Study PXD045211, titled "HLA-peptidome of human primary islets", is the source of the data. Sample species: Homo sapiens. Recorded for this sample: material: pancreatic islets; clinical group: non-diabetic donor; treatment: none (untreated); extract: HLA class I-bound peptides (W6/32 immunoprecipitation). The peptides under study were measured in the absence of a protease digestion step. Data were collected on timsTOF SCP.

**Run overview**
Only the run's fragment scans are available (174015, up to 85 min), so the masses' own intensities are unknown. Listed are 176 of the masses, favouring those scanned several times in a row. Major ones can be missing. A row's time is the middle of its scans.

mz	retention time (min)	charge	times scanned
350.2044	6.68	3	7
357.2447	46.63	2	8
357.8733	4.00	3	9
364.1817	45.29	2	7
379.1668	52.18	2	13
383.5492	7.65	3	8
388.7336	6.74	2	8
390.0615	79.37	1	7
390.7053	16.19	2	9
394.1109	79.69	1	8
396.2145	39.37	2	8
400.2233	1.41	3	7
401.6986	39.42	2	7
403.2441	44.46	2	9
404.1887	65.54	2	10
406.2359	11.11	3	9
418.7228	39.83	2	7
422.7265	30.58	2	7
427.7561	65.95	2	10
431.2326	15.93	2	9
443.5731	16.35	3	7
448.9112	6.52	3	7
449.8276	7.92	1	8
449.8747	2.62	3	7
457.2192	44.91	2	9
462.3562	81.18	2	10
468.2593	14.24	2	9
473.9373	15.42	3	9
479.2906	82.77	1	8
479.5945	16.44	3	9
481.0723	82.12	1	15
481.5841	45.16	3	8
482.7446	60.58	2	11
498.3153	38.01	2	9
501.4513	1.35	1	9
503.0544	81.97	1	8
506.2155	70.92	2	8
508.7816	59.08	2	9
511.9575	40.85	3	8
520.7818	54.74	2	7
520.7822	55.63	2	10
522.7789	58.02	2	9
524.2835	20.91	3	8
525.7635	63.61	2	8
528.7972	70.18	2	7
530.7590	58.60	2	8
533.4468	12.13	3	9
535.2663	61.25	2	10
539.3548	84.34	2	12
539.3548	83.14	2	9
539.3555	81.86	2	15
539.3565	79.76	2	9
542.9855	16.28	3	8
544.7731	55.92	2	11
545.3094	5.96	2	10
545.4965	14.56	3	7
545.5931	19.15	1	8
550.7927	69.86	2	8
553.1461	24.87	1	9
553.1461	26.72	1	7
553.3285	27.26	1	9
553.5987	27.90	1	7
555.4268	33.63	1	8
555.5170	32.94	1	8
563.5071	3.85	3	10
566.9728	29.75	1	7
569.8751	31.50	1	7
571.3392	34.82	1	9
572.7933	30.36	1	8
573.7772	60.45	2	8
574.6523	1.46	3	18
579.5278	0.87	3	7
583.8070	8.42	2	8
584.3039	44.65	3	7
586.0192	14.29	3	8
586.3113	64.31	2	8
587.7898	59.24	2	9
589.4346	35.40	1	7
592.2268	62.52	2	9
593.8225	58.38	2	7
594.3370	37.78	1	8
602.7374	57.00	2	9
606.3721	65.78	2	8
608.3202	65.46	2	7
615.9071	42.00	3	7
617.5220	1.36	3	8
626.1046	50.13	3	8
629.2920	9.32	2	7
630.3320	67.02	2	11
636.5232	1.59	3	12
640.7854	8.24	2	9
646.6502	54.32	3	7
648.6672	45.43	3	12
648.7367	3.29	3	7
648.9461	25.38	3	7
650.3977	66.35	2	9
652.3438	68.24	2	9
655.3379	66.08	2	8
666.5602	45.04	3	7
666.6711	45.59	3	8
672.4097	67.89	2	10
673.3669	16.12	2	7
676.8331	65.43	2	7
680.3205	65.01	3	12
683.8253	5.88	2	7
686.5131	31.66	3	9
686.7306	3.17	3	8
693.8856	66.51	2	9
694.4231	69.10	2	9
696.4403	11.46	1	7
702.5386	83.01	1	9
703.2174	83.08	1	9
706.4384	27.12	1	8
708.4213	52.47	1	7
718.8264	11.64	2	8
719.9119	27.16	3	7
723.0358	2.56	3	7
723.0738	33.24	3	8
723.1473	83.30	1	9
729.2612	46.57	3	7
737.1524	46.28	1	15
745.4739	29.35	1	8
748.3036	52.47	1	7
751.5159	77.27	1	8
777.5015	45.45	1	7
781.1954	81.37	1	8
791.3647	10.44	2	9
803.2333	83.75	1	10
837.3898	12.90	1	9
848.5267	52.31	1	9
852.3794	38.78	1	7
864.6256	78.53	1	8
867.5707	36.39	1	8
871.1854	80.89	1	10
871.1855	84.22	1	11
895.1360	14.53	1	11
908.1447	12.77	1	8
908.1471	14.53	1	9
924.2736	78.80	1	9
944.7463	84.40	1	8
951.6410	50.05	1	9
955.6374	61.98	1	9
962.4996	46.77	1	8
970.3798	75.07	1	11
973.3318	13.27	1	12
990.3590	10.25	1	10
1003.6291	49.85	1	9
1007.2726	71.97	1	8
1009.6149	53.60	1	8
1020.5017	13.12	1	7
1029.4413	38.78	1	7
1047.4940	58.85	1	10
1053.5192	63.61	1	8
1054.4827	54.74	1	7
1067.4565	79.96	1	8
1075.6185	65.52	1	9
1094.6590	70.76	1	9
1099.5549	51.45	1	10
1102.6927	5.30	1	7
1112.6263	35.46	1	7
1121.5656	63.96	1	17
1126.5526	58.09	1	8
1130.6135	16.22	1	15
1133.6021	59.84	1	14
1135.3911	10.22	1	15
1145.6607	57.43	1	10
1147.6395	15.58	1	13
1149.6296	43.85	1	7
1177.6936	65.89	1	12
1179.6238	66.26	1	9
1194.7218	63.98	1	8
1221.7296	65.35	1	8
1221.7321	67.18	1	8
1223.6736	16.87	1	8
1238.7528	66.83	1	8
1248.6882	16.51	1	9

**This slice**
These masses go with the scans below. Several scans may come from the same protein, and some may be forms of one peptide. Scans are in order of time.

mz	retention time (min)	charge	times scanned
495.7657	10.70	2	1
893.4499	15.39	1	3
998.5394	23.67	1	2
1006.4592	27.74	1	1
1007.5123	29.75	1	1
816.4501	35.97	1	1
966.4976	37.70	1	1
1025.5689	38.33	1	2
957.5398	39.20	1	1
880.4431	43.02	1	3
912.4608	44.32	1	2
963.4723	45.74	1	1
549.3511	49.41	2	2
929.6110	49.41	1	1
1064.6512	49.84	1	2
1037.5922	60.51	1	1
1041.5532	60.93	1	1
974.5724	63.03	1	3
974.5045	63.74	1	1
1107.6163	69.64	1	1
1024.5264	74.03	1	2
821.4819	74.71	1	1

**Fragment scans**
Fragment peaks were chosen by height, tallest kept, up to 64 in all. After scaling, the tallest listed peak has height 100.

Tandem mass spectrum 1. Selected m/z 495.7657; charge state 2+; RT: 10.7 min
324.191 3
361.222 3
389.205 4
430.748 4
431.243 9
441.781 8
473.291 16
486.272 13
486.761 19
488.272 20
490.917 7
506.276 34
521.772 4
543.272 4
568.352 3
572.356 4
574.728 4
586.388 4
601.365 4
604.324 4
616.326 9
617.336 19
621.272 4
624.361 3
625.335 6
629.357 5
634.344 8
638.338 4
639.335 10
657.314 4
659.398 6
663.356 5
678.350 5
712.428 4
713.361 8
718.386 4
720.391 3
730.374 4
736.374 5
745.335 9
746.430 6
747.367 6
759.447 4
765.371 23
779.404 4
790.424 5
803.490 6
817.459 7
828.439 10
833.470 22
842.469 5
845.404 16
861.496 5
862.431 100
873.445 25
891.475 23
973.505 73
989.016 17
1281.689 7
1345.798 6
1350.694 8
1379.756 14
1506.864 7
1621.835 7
Fragment assignments:
* 506.276 = y(5)
* 634.344 = y(6)
* 765.371 = y(7)
* 862.431 = y(8)
* 639.335 = b(6)
* 736.374 = b(7)
* 873.445 = b(8)
* 845.404 = y(8)-NH3
* 718.386 = b(7)-H2O
* 486.761 = parent-H2O²⁺
Leading candidate: KPMQPGPHV - 99%

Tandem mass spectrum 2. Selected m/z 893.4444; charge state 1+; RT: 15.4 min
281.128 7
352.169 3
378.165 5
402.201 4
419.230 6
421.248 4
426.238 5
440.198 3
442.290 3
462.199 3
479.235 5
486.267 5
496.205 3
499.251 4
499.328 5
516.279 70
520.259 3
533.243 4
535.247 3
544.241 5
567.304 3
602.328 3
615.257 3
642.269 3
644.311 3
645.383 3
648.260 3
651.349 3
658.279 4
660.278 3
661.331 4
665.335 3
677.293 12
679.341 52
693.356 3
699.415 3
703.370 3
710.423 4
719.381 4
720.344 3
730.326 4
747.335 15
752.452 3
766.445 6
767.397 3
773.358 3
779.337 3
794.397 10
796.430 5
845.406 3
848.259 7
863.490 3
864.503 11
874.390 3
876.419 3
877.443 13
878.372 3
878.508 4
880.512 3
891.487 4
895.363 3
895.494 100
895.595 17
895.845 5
Fragment assignments:
* 419.230 = y(4)
* 516.279 = y(5)
* 679.341 = y(6)
* 794.397 = y(7)
* 378.165 = b(3)
* 747.335 = b(7)
* 402.201 = y(4)-NH3
* 499.251 = y(5)-NH3
* 661.331 = y(6)-H2O
* 658.279 = b(6)-H2O
* 730.326 = b(7)-NH3
* 876.419 = parent-NH3
* 462.199 = internal YPNS
Leading candidate: VDYPNSAK - 99%

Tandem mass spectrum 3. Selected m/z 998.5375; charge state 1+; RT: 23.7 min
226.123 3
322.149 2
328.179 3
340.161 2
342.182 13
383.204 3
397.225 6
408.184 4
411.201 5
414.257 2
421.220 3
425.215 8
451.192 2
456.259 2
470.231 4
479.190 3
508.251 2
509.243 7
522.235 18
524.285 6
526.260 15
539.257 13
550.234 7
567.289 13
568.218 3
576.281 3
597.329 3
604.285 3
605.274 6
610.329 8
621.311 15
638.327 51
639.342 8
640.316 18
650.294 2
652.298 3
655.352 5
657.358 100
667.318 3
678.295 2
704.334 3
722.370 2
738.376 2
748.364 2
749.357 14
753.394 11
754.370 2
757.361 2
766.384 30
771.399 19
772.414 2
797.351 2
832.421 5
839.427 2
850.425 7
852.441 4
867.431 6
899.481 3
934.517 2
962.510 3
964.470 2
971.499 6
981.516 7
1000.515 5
Fragment assignments:
* 657.358 = y(6)
* 771.399 = y(7)
* 342.182 = b(3)
* 567.289 = b(5)
* 638.327 = b(6)
* 766.384 = b(7)
* 867.431 = b(8)
* 639.342 = y(6)-H2O
* 753.394 = y(7)-H2O
* 754.370 = y(7)-NH3
* 421.220 = b(4)-H2O
* 749.357 = b(7)-NH3
* 610.329 = a(6)
* 839.427 = a(8)
* 226.123 = internal PQ
* 340.161 = internal QNP
* 411.201 = internal NPQA
* 425.215 = internal PQAQ
* 526.260 = internal PQAQT
* 772.414 = y(7) iso1
Leading candidate: VQNPQAQTI - 99%

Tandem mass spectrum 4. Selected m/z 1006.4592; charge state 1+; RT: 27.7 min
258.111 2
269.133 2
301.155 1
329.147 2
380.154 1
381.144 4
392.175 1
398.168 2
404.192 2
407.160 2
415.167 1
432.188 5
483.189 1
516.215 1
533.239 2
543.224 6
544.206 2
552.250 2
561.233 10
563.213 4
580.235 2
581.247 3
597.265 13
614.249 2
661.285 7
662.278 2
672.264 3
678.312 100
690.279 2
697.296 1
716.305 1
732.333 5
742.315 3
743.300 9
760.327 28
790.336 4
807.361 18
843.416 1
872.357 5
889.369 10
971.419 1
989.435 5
Fragment assignments:
* 678.312 = y(6)
* 807.361 = y(7)
* 329.147 = b(3)
* 597.265 = b(6)
* 760.327 = b(7)
* 889.369 = b(8)
* 661.285 = y(6)-NH3
* 790.336 = y(7)-NH3
* 580.235 = b(6)-NH3
* 742.315 = b(7)-H2O
* 743.300 = b(7)-NH3
* 872.357 = b(8)-NH3
* 301.155 = a(3)
* 732.333 = a(7)
* 989.435 = parent-NH3
* 258.111 = internal QE
* 398.168 = internal EPGN
* 407.160 = internal NYE
* 432.188 = internal PGNY
* 561.233 = internal PGNYE
* 662.278 = y(6)-NH3 iso1
Leading candidate: AQEPGNYEV - 99%

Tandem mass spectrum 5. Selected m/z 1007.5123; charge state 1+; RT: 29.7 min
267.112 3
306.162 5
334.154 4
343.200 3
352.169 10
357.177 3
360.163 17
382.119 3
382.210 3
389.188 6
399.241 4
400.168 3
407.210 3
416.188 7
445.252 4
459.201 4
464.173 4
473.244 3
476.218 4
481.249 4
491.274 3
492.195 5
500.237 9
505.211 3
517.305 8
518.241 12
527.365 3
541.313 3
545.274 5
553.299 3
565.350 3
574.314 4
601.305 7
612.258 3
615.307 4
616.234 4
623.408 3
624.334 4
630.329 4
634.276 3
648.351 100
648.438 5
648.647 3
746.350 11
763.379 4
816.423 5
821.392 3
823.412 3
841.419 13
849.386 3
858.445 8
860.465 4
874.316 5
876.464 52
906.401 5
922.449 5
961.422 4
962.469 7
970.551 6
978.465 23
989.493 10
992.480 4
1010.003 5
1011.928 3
Fragment assignments:
* 306.162 = y(2)
* 407.210 = y(3)
* 648.351 = y(5)
* 763.379 = y(6)
* 876.464 = y(7)
* 360.163 = b(3)
* 473.244 = b(4)
* 601.305 = b(5)
* 858.445 = b(7)
* 518.241 = y(4)-NH3
* 746.350 = y(6)-NH3
* 841.419 = b(7)-NH3
* 445.252 = a(4)
* 989.493 = parent-H2O
* 343.200 = internal IQT
* 357.177 = internal DIQ
Leading candidate: MIDIQTRM - 99%

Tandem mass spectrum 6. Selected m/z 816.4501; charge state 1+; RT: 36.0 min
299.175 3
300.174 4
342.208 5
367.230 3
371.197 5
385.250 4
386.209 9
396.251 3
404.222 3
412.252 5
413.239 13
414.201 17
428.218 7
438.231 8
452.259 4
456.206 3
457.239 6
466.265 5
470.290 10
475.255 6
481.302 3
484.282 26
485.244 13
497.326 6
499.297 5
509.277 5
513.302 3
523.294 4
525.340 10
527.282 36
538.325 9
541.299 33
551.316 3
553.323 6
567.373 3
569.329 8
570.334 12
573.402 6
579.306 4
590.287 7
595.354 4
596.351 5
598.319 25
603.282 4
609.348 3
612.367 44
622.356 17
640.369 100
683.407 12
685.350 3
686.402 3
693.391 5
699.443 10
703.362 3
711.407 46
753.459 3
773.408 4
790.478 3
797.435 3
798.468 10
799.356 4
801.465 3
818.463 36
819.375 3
Fragment assignments:
* 404.222 = y(5)
* 475.255 = y(6)
* 590.287 = y(7)
* 703.362 = y(8)
* 342.208 = b(3)
* 413.239 = b(4)
* 484.282 = b(5)
* 541.299 = b(6)
* 640.369 = b(7)
* 711.407 = b(8)
* 386.209 = y(5)-H2O
* 457.239 = y(6)-H2O
* 685.350 = y(8)-H2O
* 466.265 = b(5)-H2O
* 523.294 = b(6)-H2O
* 622.356 = b(7)-H2O
* 693.391 = b(8)-H2O
* 385.250 = a(4)
* 513.302 = a(6)
* 612.367 = a(7)
* 683.407 = a(8)
* 798.468 = parent-H2O
* 299.175 = internal AAGV
* 371.197 = internal LDAA
Leading candidate: LLDAAGVAS - 99%

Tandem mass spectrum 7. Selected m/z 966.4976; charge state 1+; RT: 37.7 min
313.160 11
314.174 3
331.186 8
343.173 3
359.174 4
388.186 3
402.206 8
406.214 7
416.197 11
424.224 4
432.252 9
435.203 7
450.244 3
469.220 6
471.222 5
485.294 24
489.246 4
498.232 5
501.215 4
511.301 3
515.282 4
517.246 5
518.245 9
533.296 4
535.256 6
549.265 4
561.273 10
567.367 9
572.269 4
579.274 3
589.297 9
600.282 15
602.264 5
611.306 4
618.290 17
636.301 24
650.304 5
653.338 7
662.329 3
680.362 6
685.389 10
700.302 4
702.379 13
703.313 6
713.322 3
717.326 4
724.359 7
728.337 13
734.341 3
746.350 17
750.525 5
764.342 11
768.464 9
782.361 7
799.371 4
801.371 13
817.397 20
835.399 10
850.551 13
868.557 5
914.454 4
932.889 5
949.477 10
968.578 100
Fragment assignments:
* 432.252 = y(4)
* 533.296 = y(5)
* 680.362 = y(6)
* 535.256 = b(5)
* 636.301 = b(6)
* 764.342 = b(7)
* 835.399 = b(8)
* 515.282 = y(5)-H2O
* 416.197 = b(4)-H2O
* 517.246 = b(5)-H2O
* 618.290 = b(6)-H2O
* 746.350 = b(7)-H2O
* 817.397 = b(8)-H2O
* 949.477 = parent-NH3
* 402.206 = internal TTQA
Leading candidate: GQTFTTQAI - 99%

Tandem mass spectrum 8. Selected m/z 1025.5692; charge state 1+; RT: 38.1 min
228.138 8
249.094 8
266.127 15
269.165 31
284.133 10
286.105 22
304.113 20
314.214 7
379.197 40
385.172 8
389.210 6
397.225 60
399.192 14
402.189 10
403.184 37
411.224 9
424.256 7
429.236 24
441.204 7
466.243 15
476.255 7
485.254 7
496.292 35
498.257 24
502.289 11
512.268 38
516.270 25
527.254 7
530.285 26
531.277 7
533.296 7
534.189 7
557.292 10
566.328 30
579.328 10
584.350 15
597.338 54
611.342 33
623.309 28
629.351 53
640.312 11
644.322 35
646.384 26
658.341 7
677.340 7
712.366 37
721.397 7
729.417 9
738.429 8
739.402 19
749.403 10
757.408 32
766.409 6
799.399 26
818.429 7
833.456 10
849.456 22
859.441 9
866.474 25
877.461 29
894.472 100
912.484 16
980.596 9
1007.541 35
Fragment assignments:
* 269.165 = y(2)
* 397.225 = y(3)
* 496.292 = y(4)
* 597.338 = y(5)
* 712.366 = y(6)
* 799.399 = y(7)
* 912.484 = y(8)
* 429.236 = b(4)
* 530.285 = b(5)
* 629.351 = b(6)
* 757.408 = b(7)
* 894.472 = b(8)
* 579.328 = y(5)-H2O
* 411.224 = b(4)-H2O
* 512.268 = b(5)-H2O
* 611.342 = b(6)-H2O
* 739.402 = b(7)-H2O
* 502.289 = a(5)
* 729.417 = a(7)
* 866.474 = a(8)
* 228.138 = internal VQ
* 266.127 = internal QH
* 286.105 = internal SDT-H2O
* 304.113 = internal SDT
* 403.184 = internal SDTV
* 466.243 = internal TVQH
Leading candidate: LLSDTVQHL - 99%

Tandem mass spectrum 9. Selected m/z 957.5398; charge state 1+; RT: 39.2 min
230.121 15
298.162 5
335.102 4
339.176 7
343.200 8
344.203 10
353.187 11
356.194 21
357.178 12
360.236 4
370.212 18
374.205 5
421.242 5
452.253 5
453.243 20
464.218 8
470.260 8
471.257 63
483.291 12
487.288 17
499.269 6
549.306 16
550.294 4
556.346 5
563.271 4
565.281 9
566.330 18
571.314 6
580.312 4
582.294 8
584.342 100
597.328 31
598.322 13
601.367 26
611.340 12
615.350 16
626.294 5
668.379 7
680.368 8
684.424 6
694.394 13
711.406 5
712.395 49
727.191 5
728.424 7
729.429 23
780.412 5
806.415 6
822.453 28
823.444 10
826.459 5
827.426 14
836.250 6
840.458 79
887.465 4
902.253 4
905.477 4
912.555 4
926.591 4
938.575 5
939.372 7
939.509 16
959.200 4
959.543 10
Fragment assignments:
* 374.205 = y(3)
* 487.288 = y(4)
* 615.350 = y(5)
* 728.424 = y(6)
* 343.200 = b(3)
* 471.257 = b(4)
* 584.342 = b(5)
* 712.395 = b(6)
* 840.458 = b(7)
* 356.194 = y(3)-H2O
* 470.260 = y(4)-NH3
* 598.322 = y(5)-NH3
* 711.406 = y(6)-NH3
* 453.243 = b(4)-H2O
* 566.330 = b(5)-H2O
* 694.394 = b(6)-H2O
* 822.453 = b(7)-H2O
* 823.444 = b(7)-NH3
* 556.346 = a(5)
* 370.212 = internal QLQ
* 483.291 = internal QLQL
Leading candidate: TQLQLQQV - 90%

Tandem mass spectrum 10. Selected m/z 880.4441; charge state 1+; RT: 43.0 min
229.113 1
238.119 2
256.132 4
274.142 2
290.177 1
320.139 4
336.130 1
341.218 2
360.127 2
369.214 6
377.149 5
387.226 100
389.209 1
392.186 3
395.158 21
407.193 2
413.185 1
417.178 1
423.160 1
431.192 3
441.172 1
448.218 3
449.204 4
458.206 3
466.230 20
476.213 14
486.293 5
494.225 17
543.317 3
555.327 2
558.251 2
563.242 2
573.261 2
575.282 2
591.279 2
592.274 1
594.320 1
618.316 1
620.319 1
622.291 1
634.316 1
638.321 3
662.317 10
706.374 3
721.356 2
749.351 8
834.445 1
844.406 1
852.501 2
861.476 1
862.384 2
Fragment assignments:
* 387.226 = y(4)
* 486.293 = y(5)
* 543.317 = y(6)
* 706.374 = y(7)
* 395.158 = b(4)
* 494.225 = b(5)
* 591.279 = b(6)
* 662.317 = b(7)
* 749.351 = b(8)
* 369.214 = y(4)-H2O
* 377.149 = b(4)-H2O
* 476.213 = b(5)-H2O
* 466.230 = a(5)
* 634.316 = a(7)
* 721.356 = a(8)
* 238.119 = internal PAS-H2O
* 256.132 = internal PAS
* 407.193 = internal SYGV
* 592.274 = b(6) iso1
Leading candidate: SSYGVPASL - 99%

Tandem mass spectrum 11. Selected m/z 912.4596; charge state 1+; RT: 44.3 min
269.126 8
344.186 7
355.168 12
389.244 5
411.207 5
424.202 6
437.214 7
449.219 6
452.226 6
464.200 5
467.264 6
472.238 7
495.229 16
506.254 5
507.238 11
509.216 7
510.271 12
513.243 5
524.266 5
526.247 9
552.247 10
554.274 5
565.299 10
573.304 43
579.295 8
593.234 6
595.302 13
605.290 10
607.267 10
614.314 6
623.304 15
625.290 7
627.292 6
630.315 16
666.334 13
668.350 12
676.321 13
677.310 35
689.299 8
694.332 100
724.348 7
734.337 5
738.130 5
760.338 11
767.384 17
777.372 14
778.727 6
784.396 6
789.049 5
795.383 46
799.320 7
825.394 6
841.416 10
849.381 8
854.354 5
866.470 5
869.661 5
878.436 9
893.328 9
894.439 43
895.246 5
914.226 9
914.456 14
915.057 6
Fragment assignments:
* 573.304 = y(5)
* 630.315 = y(6)
* 841.416 = y(8)
* 437.214 = b(5)
* 623.304 = b(6)
* 694.332 = b(7)
* 795.383 = b(8)
* 605.290 = b(6)-H2O
* 676.321 = b(7)-H2O
* 677.310 = b(7)-NH3
* 777.372 = b(8)-H2O
* 595.302 = a(6)
* 666.334 = a(7)
* 767.384 = a(8)
* 894.439 = parent-H2O
* 269.126 = internal PNG
Leading candidate: APNGPWATV - 99%

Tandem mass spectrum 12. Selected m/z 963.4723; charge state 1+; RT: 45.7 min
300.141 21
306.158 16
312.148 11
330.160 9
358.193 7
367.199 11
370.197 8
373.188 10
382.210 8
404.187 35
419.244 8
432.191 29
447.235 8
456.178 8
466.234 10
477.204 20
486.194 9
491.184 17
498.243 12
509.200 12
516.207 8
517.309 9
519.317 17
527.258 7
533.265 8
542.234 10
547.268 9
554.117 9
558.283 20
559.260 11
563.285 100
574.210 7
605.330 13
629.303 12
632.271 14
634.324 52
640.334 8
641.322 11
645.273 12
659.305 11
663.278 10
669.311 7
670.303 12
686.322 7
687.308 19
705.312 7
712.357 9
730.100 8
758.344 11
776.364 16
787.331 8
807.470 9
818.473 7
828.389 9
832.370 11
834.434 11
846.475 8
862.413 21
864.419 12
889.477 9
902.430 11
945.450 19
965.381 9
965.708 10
Fragment assignments:
* 466.234 = y(4)
* 563.285 = y(5)
* 634.324 = y(6)
* 862.413 = y(8)
* 498.243 = b(5)
* 669.311 = b(7)
* 832.370 = b(8)
* 641.322 = a(7)
* 945.450 = parent-H2O
* 300.141 = internal PMA
* 432.191 = internal PGNY
Leading candidate: TPMAPGNYL - 99%

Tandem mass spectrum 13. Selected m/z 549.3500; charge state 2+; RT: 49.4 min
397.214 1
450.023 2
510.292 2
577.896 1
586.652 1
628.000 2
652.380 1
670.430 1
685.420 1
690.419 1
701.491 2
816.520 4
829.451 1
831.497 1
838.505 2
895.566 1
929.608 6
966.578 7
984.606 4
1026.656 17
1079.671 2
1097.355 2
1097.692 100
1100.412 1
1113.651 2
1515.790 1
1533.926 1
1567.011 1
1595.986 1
Fragment assignments:
* 701.491 = y(6)
* 816.520 = y(7)
* 929.608 = y(8)
* 1026.656 = y(9)
* 397.214 = b(4)
* 510.292 = b(5)
* 838.505 = b(8)
* 1097.692 = parent
Leading candidate: APLDLSKIKL - 99%

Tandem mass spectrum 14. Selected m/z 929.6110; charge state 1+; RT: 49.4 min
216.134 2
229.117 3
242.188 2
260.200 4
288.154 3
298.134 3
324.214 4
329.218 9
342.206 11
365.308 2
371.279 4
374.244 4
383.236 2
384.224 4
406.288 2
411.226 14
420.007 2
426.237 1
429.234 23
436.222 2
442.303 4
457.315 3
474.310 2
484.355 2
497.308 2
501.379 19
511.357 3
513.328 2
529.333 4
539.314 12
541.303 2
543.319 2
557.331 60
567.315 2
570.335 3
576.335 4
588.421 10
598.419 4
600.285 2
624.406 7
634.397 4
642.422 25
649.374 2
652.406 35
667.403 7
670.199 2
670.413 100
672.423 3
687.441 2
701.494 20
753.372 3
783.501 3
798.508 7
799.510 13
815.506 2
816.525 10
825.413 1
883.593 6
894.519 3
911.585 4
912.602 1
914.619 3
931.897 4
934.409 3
Relative to scan 13, this peptide measures about 168.08 Da lighter. The peaks in common include that scan's y(6) and y(7). Shifted by that mass: scan 13's b(5) to 342.206 (b(3) here), b(8) to 670.413 (b(6) here).
Fragment assignments:
* 260.200 = y(2)
* 501.379 = y(4)
* 588.421 = y(5)
* 701.494 = y(6)
* 816.525 = y(7)
* 229.117 = b(2)
* 342.206 = b(3)
* 429.234 = b(4)
* 557.331 = b(5)
* 670.413 = b(6)
* 798.508 = b(7)
* 242.188 = y(2)-H2O
* 484.355 = y(4)-NH3
* 799.510 = y(7)-NH3
* 411.226 = b(4)-H2O
* 539.314 = b(5)-H2O
* 652.406 = b(6)-H2O
* 529.333 = a(5)
* 642.422 = a(6)
* 911.585 = parent-H2O
* 216.134 = internal SK
* 329.218 = internal LSK
* 442.303 = internal LSKI
* 457.315 = internal SKIK
* 912.602 = parent-H2O iso1
Leading candidate: LDLSKIKL - 99%

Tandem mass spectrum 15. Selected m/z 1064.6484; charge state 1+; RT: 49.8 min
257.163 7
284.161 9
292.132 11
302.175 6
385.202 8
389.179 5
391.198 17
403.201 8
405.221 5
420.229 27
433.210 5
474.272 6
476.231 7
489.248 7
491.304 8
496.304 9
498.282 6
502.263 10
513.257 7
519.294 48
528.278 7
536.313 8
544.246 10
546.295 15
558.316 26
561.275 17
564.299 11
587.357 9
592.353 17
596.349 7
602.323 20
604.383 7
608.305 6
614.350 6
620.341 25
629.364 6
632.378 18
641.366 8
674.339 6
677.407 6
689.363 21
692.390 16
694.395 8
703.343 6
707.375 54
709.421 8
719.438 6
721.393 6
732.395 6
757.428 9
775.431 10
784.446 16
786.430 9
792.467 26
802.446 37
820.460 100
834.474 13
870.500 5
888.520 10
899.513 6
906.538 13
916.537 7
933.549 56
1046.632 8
Fragment assignments:
* 257.163 = b(2)
* 420.229 = b(3)
* 519.294 = b(4)
* 620.341 = b(5)
* 707.375 = b(6)
* 820.460 = b(7)
* 933.549 = b(8)
* 502.263 = b(4)-NH3
* 602.323 = b(5)-H2O
* 689.363 = b(6)-H2O
* 802.446 = b(7)-H2O
* 916.537 = b(8)-NH3
* 491.304 = a(4)
* 592.353 = a(5)
* 792.467 = a(7)
* 1046.632 = parent-H2O
* 284.161 = internal TSL-H2O
* 292.132 = internal QY
* 302.175 = internal TSL
* 391.198 = internal QYV
Leading candidate: KQYVTSLLL - 99%

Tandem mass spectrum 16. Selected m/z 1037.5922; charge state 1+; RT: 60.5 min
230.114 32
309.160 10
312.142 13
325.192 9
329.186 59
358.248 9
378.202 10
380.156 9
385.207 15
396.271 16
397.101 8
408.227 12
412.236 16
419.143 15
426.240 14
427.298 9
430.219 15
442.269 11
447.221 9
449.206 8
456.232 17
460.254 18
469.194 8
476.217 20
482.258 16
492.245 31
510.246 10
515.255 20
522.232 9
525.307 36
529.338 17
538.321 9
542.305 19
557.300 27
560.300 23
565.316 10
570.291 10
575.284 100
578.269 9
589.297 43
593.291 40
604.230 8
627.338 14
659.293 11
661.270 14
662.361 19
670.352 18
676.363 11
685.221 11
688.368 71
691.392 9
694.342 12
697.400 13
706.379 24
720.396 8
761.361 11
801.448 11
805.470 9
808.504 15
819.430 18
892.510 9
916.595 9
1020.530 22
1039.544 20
Fragment assignments:
* 808.504 = y(7)
* 230.114 = b(2)
* 329.186 = b(3)
* 492.245 = b(4)
* 593.291 = b(5)
* 706.379 = b(6)
* 427.298 = y(4)-H2O
* 691.392 = y(6)-H2O
* 575.284 = b(5)-H2O
* 688.368 = b(6)-H2O
* 801.448 = b(7)-H2O
* 1020.530 = parent-NH3
* 378.202 = internal YTI
Leading candidate: TQVYTILTV - 99%

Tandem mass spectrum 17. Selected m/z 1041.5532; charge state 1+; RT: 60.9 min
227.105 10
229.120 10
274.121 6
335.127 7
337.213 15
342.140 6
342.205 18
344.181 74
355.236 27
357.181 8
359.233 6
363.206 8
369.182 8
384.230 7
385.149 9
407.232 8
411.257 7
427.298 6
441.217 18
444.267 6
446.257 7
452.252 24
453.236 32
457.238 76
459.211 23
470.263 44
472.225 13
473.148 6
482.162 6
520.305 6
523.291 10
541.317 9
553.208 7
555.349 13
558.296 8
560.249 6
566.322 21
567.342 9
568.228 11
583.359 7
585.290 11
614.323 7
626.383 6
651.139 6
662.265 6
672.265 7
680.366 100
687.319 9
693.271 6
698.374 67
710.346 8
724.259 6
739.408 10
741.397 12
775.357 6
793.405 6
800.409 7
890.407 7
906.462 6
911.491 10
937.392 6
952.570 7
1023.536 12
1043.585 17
Fragment assignments:
* 344.181 = y(3)
* 459.211 = y(4)
* 687.319 = y(6)
* 800.409 = y(7)
* 355.236 = b(3)
* 470.263 = b(4)
* 698.374 = b(6)
* 229.120 = y(2)-H2O
* 452.252 = b(4)-H2O
* 453.236 = b(4)-NH3
* 566.322 = b(5)-NH3
* 680.366 = b(6)-H2O
* 906.462 = b(8)-H2O
* 1023.536 = parent-H2O
* 227.105 = internal PE
* 342.205 = internal LLD
* 457.238 = internal LDLD
Leading candidate: QLLDLDPEV - 95% or EVLQIDPEV - 5%
Another sequence also explains some of the peaks.

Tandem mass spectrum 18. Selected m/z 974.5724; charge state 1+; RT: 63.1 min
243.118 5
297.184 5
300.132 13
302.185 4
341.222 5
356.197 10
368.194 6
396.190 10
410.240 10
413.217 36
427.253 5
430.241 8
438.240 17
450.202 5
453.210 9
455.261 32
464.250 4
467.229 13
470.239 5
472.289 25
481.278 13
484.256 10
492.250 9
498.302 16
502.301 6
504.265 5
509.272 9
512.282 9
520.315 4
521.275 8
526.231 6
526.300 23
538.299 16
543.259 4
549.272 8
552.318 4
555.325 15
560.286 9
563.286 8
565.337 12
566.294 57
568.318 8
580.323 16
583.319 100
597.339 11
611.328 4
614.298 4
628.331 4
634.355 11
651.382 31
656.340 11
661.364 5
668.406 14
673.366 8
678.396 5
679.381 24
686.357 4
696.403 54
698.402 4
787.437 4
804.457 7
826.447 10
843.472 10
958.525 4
Fragment assignments:
* 520.315 = y(4)
* 634.355 = y(5)
* 804.457 = y(7)
* 341.222 = b(4)
* 455.261 = b(5)
* 583.319 = b(6)
* 696.403 = b(7)
* 843.472 = b(8)
* 502.301 = y(4)-H2O
* 787.437 = y(7)-NH3
* 566.294 = b(6)-NH3
* 678.396 = b(7)-H2O
* 679.381 = b(7)-NH3
* 826.447 = b(8)-NH3
* 555.325 = a(6)
* 668.406 = a(7)
* 300.132 = internal GNQ
* 356.197 = internal NQI
* 413.217 = internal LGNQ
Leading candidate: AVLGNQIFI - 99%

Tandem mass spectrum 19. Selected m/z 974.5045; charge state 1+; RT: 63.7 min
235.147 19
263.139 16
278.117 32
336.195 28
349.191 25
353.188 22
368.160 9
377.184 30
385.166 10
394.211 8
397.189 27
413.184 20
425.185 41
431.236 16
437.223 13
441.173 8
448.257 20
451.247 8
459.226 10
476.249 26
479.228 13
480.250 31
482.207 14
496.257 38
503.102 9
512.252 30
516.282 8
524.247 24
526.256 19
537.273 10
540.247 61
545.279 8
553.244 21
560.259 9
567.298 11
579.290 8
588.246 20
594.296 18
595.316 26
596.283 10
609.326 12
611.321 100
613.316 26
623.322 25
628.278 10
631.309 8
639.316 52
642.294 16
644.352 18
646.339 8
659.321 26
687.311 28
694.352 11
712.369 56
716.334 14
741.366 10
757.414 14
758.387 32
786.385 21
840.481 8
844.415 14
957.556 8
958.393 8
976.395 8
Fragment assignments:
* 336.195 = y(3)
* 712.369 = y(7)
* 263.139 = b(2)
* 476.249 = b(5)
* 639.316 = b(6)
* 786.385 = b(7)
* 235.147 = a(2)
* 448.257 = a(5)
* 611.321 = a(6)
* 758.387 = a(7)
Leading candidate: YVVGGYFGI - 99%

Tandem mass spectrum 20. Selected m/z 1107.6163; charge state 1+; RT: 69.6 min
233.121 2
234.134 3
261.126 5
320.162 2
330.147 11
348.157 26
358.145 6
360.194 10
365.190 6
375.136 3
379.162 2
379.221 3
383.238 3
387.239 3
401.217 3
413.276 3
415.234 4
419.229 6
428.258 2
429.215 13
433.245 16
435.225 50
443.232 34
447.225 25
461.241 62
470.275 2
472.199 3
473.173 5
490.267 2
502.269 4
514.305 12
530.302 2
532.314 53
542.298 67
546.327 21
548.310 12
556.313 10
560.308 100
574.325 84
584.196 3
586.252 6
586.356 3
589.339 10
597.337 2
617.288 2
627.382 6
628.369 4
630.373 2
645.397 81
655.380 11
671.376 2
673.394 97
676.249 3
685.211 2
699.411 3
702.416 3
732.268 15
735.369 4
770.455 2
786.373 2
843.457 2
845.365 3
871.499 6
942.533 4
Fragment assignments:
* 435.225 = y(4)
* 548.310 = y(5)
* 360.194 = b(3)
* 447.225 = b(4)
* 560.308 = b(5)
* 673.394 = b(6)
* 770.455 = b(7)
* 871.499 = b(8)
* 942.533 = b(9)
* 320.162 = y(3)-H2O
* 530.302 = y(5)-H2O
* 542.298 = b(5)-H2O
* 655.380 = b(6)-H2O
* 419.229 = a(4)
* 532.314 = a(5)
* 645.397 = a(6)
* 261.126 = internal PY
* 330.147 = internal PYS-H2O
* 348.157 = internal PYS
* 461.241 = internal PYSL
* 574.325 = internal PYSLI
* 671.376 = internal PYSLIP
Leading candidate: VPYSLIPTAF - 99%

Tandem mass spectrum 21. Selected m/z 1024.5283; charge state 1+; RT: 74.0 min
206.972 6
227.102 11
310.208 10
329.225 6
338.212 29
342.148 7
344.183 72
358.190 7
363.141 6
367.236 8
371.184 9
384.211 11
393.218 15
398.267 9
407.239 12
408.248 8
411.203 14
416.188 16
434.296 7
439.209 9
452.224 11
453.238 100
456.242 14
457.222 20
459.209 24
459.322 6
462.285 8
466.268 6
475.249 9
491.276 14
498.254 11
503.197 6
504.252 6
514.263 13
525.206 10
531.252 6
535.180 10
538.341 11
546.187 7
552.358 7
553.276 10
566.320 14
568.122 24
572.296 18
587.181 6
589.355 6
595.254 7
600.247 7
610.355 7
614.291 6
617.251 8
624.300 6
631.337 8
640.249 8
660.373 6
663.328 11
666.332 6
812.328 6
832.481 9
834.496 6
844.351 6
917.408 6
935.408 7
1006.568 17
Relative to scan 17, the neutral mass is about 17.02 Da lighter. Recurring here: that scan's y(3) and y(4). Shifted by that mass: scan 17's b(3) to 338.212, b(4) to 453.238.
Fragment assignments:
* 344.183 = y(3)
* 459.209 = y(4)
* 572.296 = y(5)
* 338.212 = b(3)
* 453.238 = b(4)
* 566.320 = b(5)
* 663.328 = b(6)-H2O
* 310.208 = a(3)
Leading candidate: [-17.0265]-QLLDLDPEV - 99%

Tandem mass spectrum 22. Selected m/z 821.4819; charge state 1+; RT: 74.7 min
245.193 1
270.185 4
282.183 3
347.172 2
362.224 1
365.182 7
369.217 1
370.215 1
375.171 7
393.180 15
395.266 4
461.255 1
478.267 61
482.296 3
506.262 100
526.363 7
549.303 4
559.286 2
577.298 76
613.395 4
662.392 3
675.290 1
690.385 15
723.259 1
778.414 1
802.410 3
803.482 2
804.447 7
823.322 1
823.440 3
Fragment assignments:
* 526.363 = y(5)
* 613.395 = y(6)
* 393.180 = b(4)
* 506.262 = b(5)
* 577.298 = b(6)
* 690.385 = b(7)
* 375.171 = b(4)-H2O
* 559.286 = b(6)-H2O
* 365.182 = a(4)
* 478.267 = a(5)
* 549.303 = a(6)
* 662.392 = a(7)
* 803.482 = parent-H2O
* 804.447 = parent-NH3
* 282.183 = internal PLA
* 369.217 = internal SPLA
* 395.266 = internal PLAL
Leading candidate: [-17.0265]-QPSPLALL - 98%

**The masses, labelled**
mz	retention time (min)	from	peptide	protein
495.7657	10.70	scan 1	KPMQPGPHV	FLNB
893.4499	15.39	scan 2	VDYPNSAK	BUD23
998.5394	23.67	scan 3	VQNPQAQTI	SP1
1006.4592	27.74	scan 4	AQEPGNYEV	FLNB
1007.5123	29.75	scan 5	MIDIQTRM	BUD23
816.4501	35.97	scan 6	LLDAAGVAS	HSPD1
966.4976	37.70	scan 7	GQTFTTQAI	SP1
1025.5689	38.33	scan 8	LLSDTVQHL	STAT6
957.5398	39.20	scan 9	TQLQLQQV	-
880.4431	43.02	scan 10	SSYGVPASL	FLNB
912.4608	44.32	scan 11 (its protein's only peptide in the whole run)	APNGPWATV	ACHE (rests on one peptide)
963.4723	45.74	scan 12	TPMAPGNYL	FLNB (or a close relative)
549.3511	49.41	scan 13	APLDLSKIKL	FLNB
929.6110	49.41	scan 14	LDLSKIKL	FLNB
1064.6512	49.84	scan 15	KQYVTSLLL	STAT6
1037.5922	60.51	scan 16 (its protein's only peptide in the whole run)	TQVYTILTV	RNF13 (rests on one peptide)
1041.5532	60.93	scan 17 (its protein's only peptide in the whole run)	QLLDLDPEV	GOLPH3 (rests on one peptide)
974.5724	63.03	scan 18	AVLGNQIFI	ENC1
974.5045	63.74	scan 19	YVVGGYFGI	ENC1
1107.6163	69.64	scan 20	VPYSLIPTAF	ENC1 (or a close relative)
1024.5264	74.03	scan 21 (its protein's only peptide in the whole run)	[-17.0265]-QLLDLDPEV	GOLPH3 (rests on one peptide)
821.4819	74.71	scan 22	[-17.0265]-QPSPLALL	SP1 (or a close relative)

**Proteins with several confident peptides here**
- Scans 1, 4, 10, 12, 13 and 14: 6 peptides of Filamin-B (FLNB, O75369). These scans cover residues 419-427, 940-949, 1528-1536, 2254-2262 and 2443-2451 of its 2602 residues. 1 of the peptides could also come from a close relative.
- Scans 2 and 5: 2 peptides of 18S rRNA (guanine-N(7))-methyltransferase (BUD23, O43709). These scans cover residues 32-39 and 189-196 of its 281 residues.
- Scans 3, 7 and 22: 3 peptides of Transcription factor Sp1 (SP1, P08047). These scans cover residues 57-64, 422-430 and 474-482 of its 785 residues. 1 of the peptides could also come from a close relative.
- Scans 8 and 15: 2 peptides of Signal transducer and activator of transcription 6 (STAT6, P42226). These scans cover residues 56-64 and 544-552 of its 847 residues.
- Scans 18, 19 and 20: 3 peptides of Ectoderm-neural cortex protein 1 (ENC1, O14682). These scans cover residues 488-496, 541-549 and 571-580 of its 589 residues. 1 of the peptides could also come from a close relative.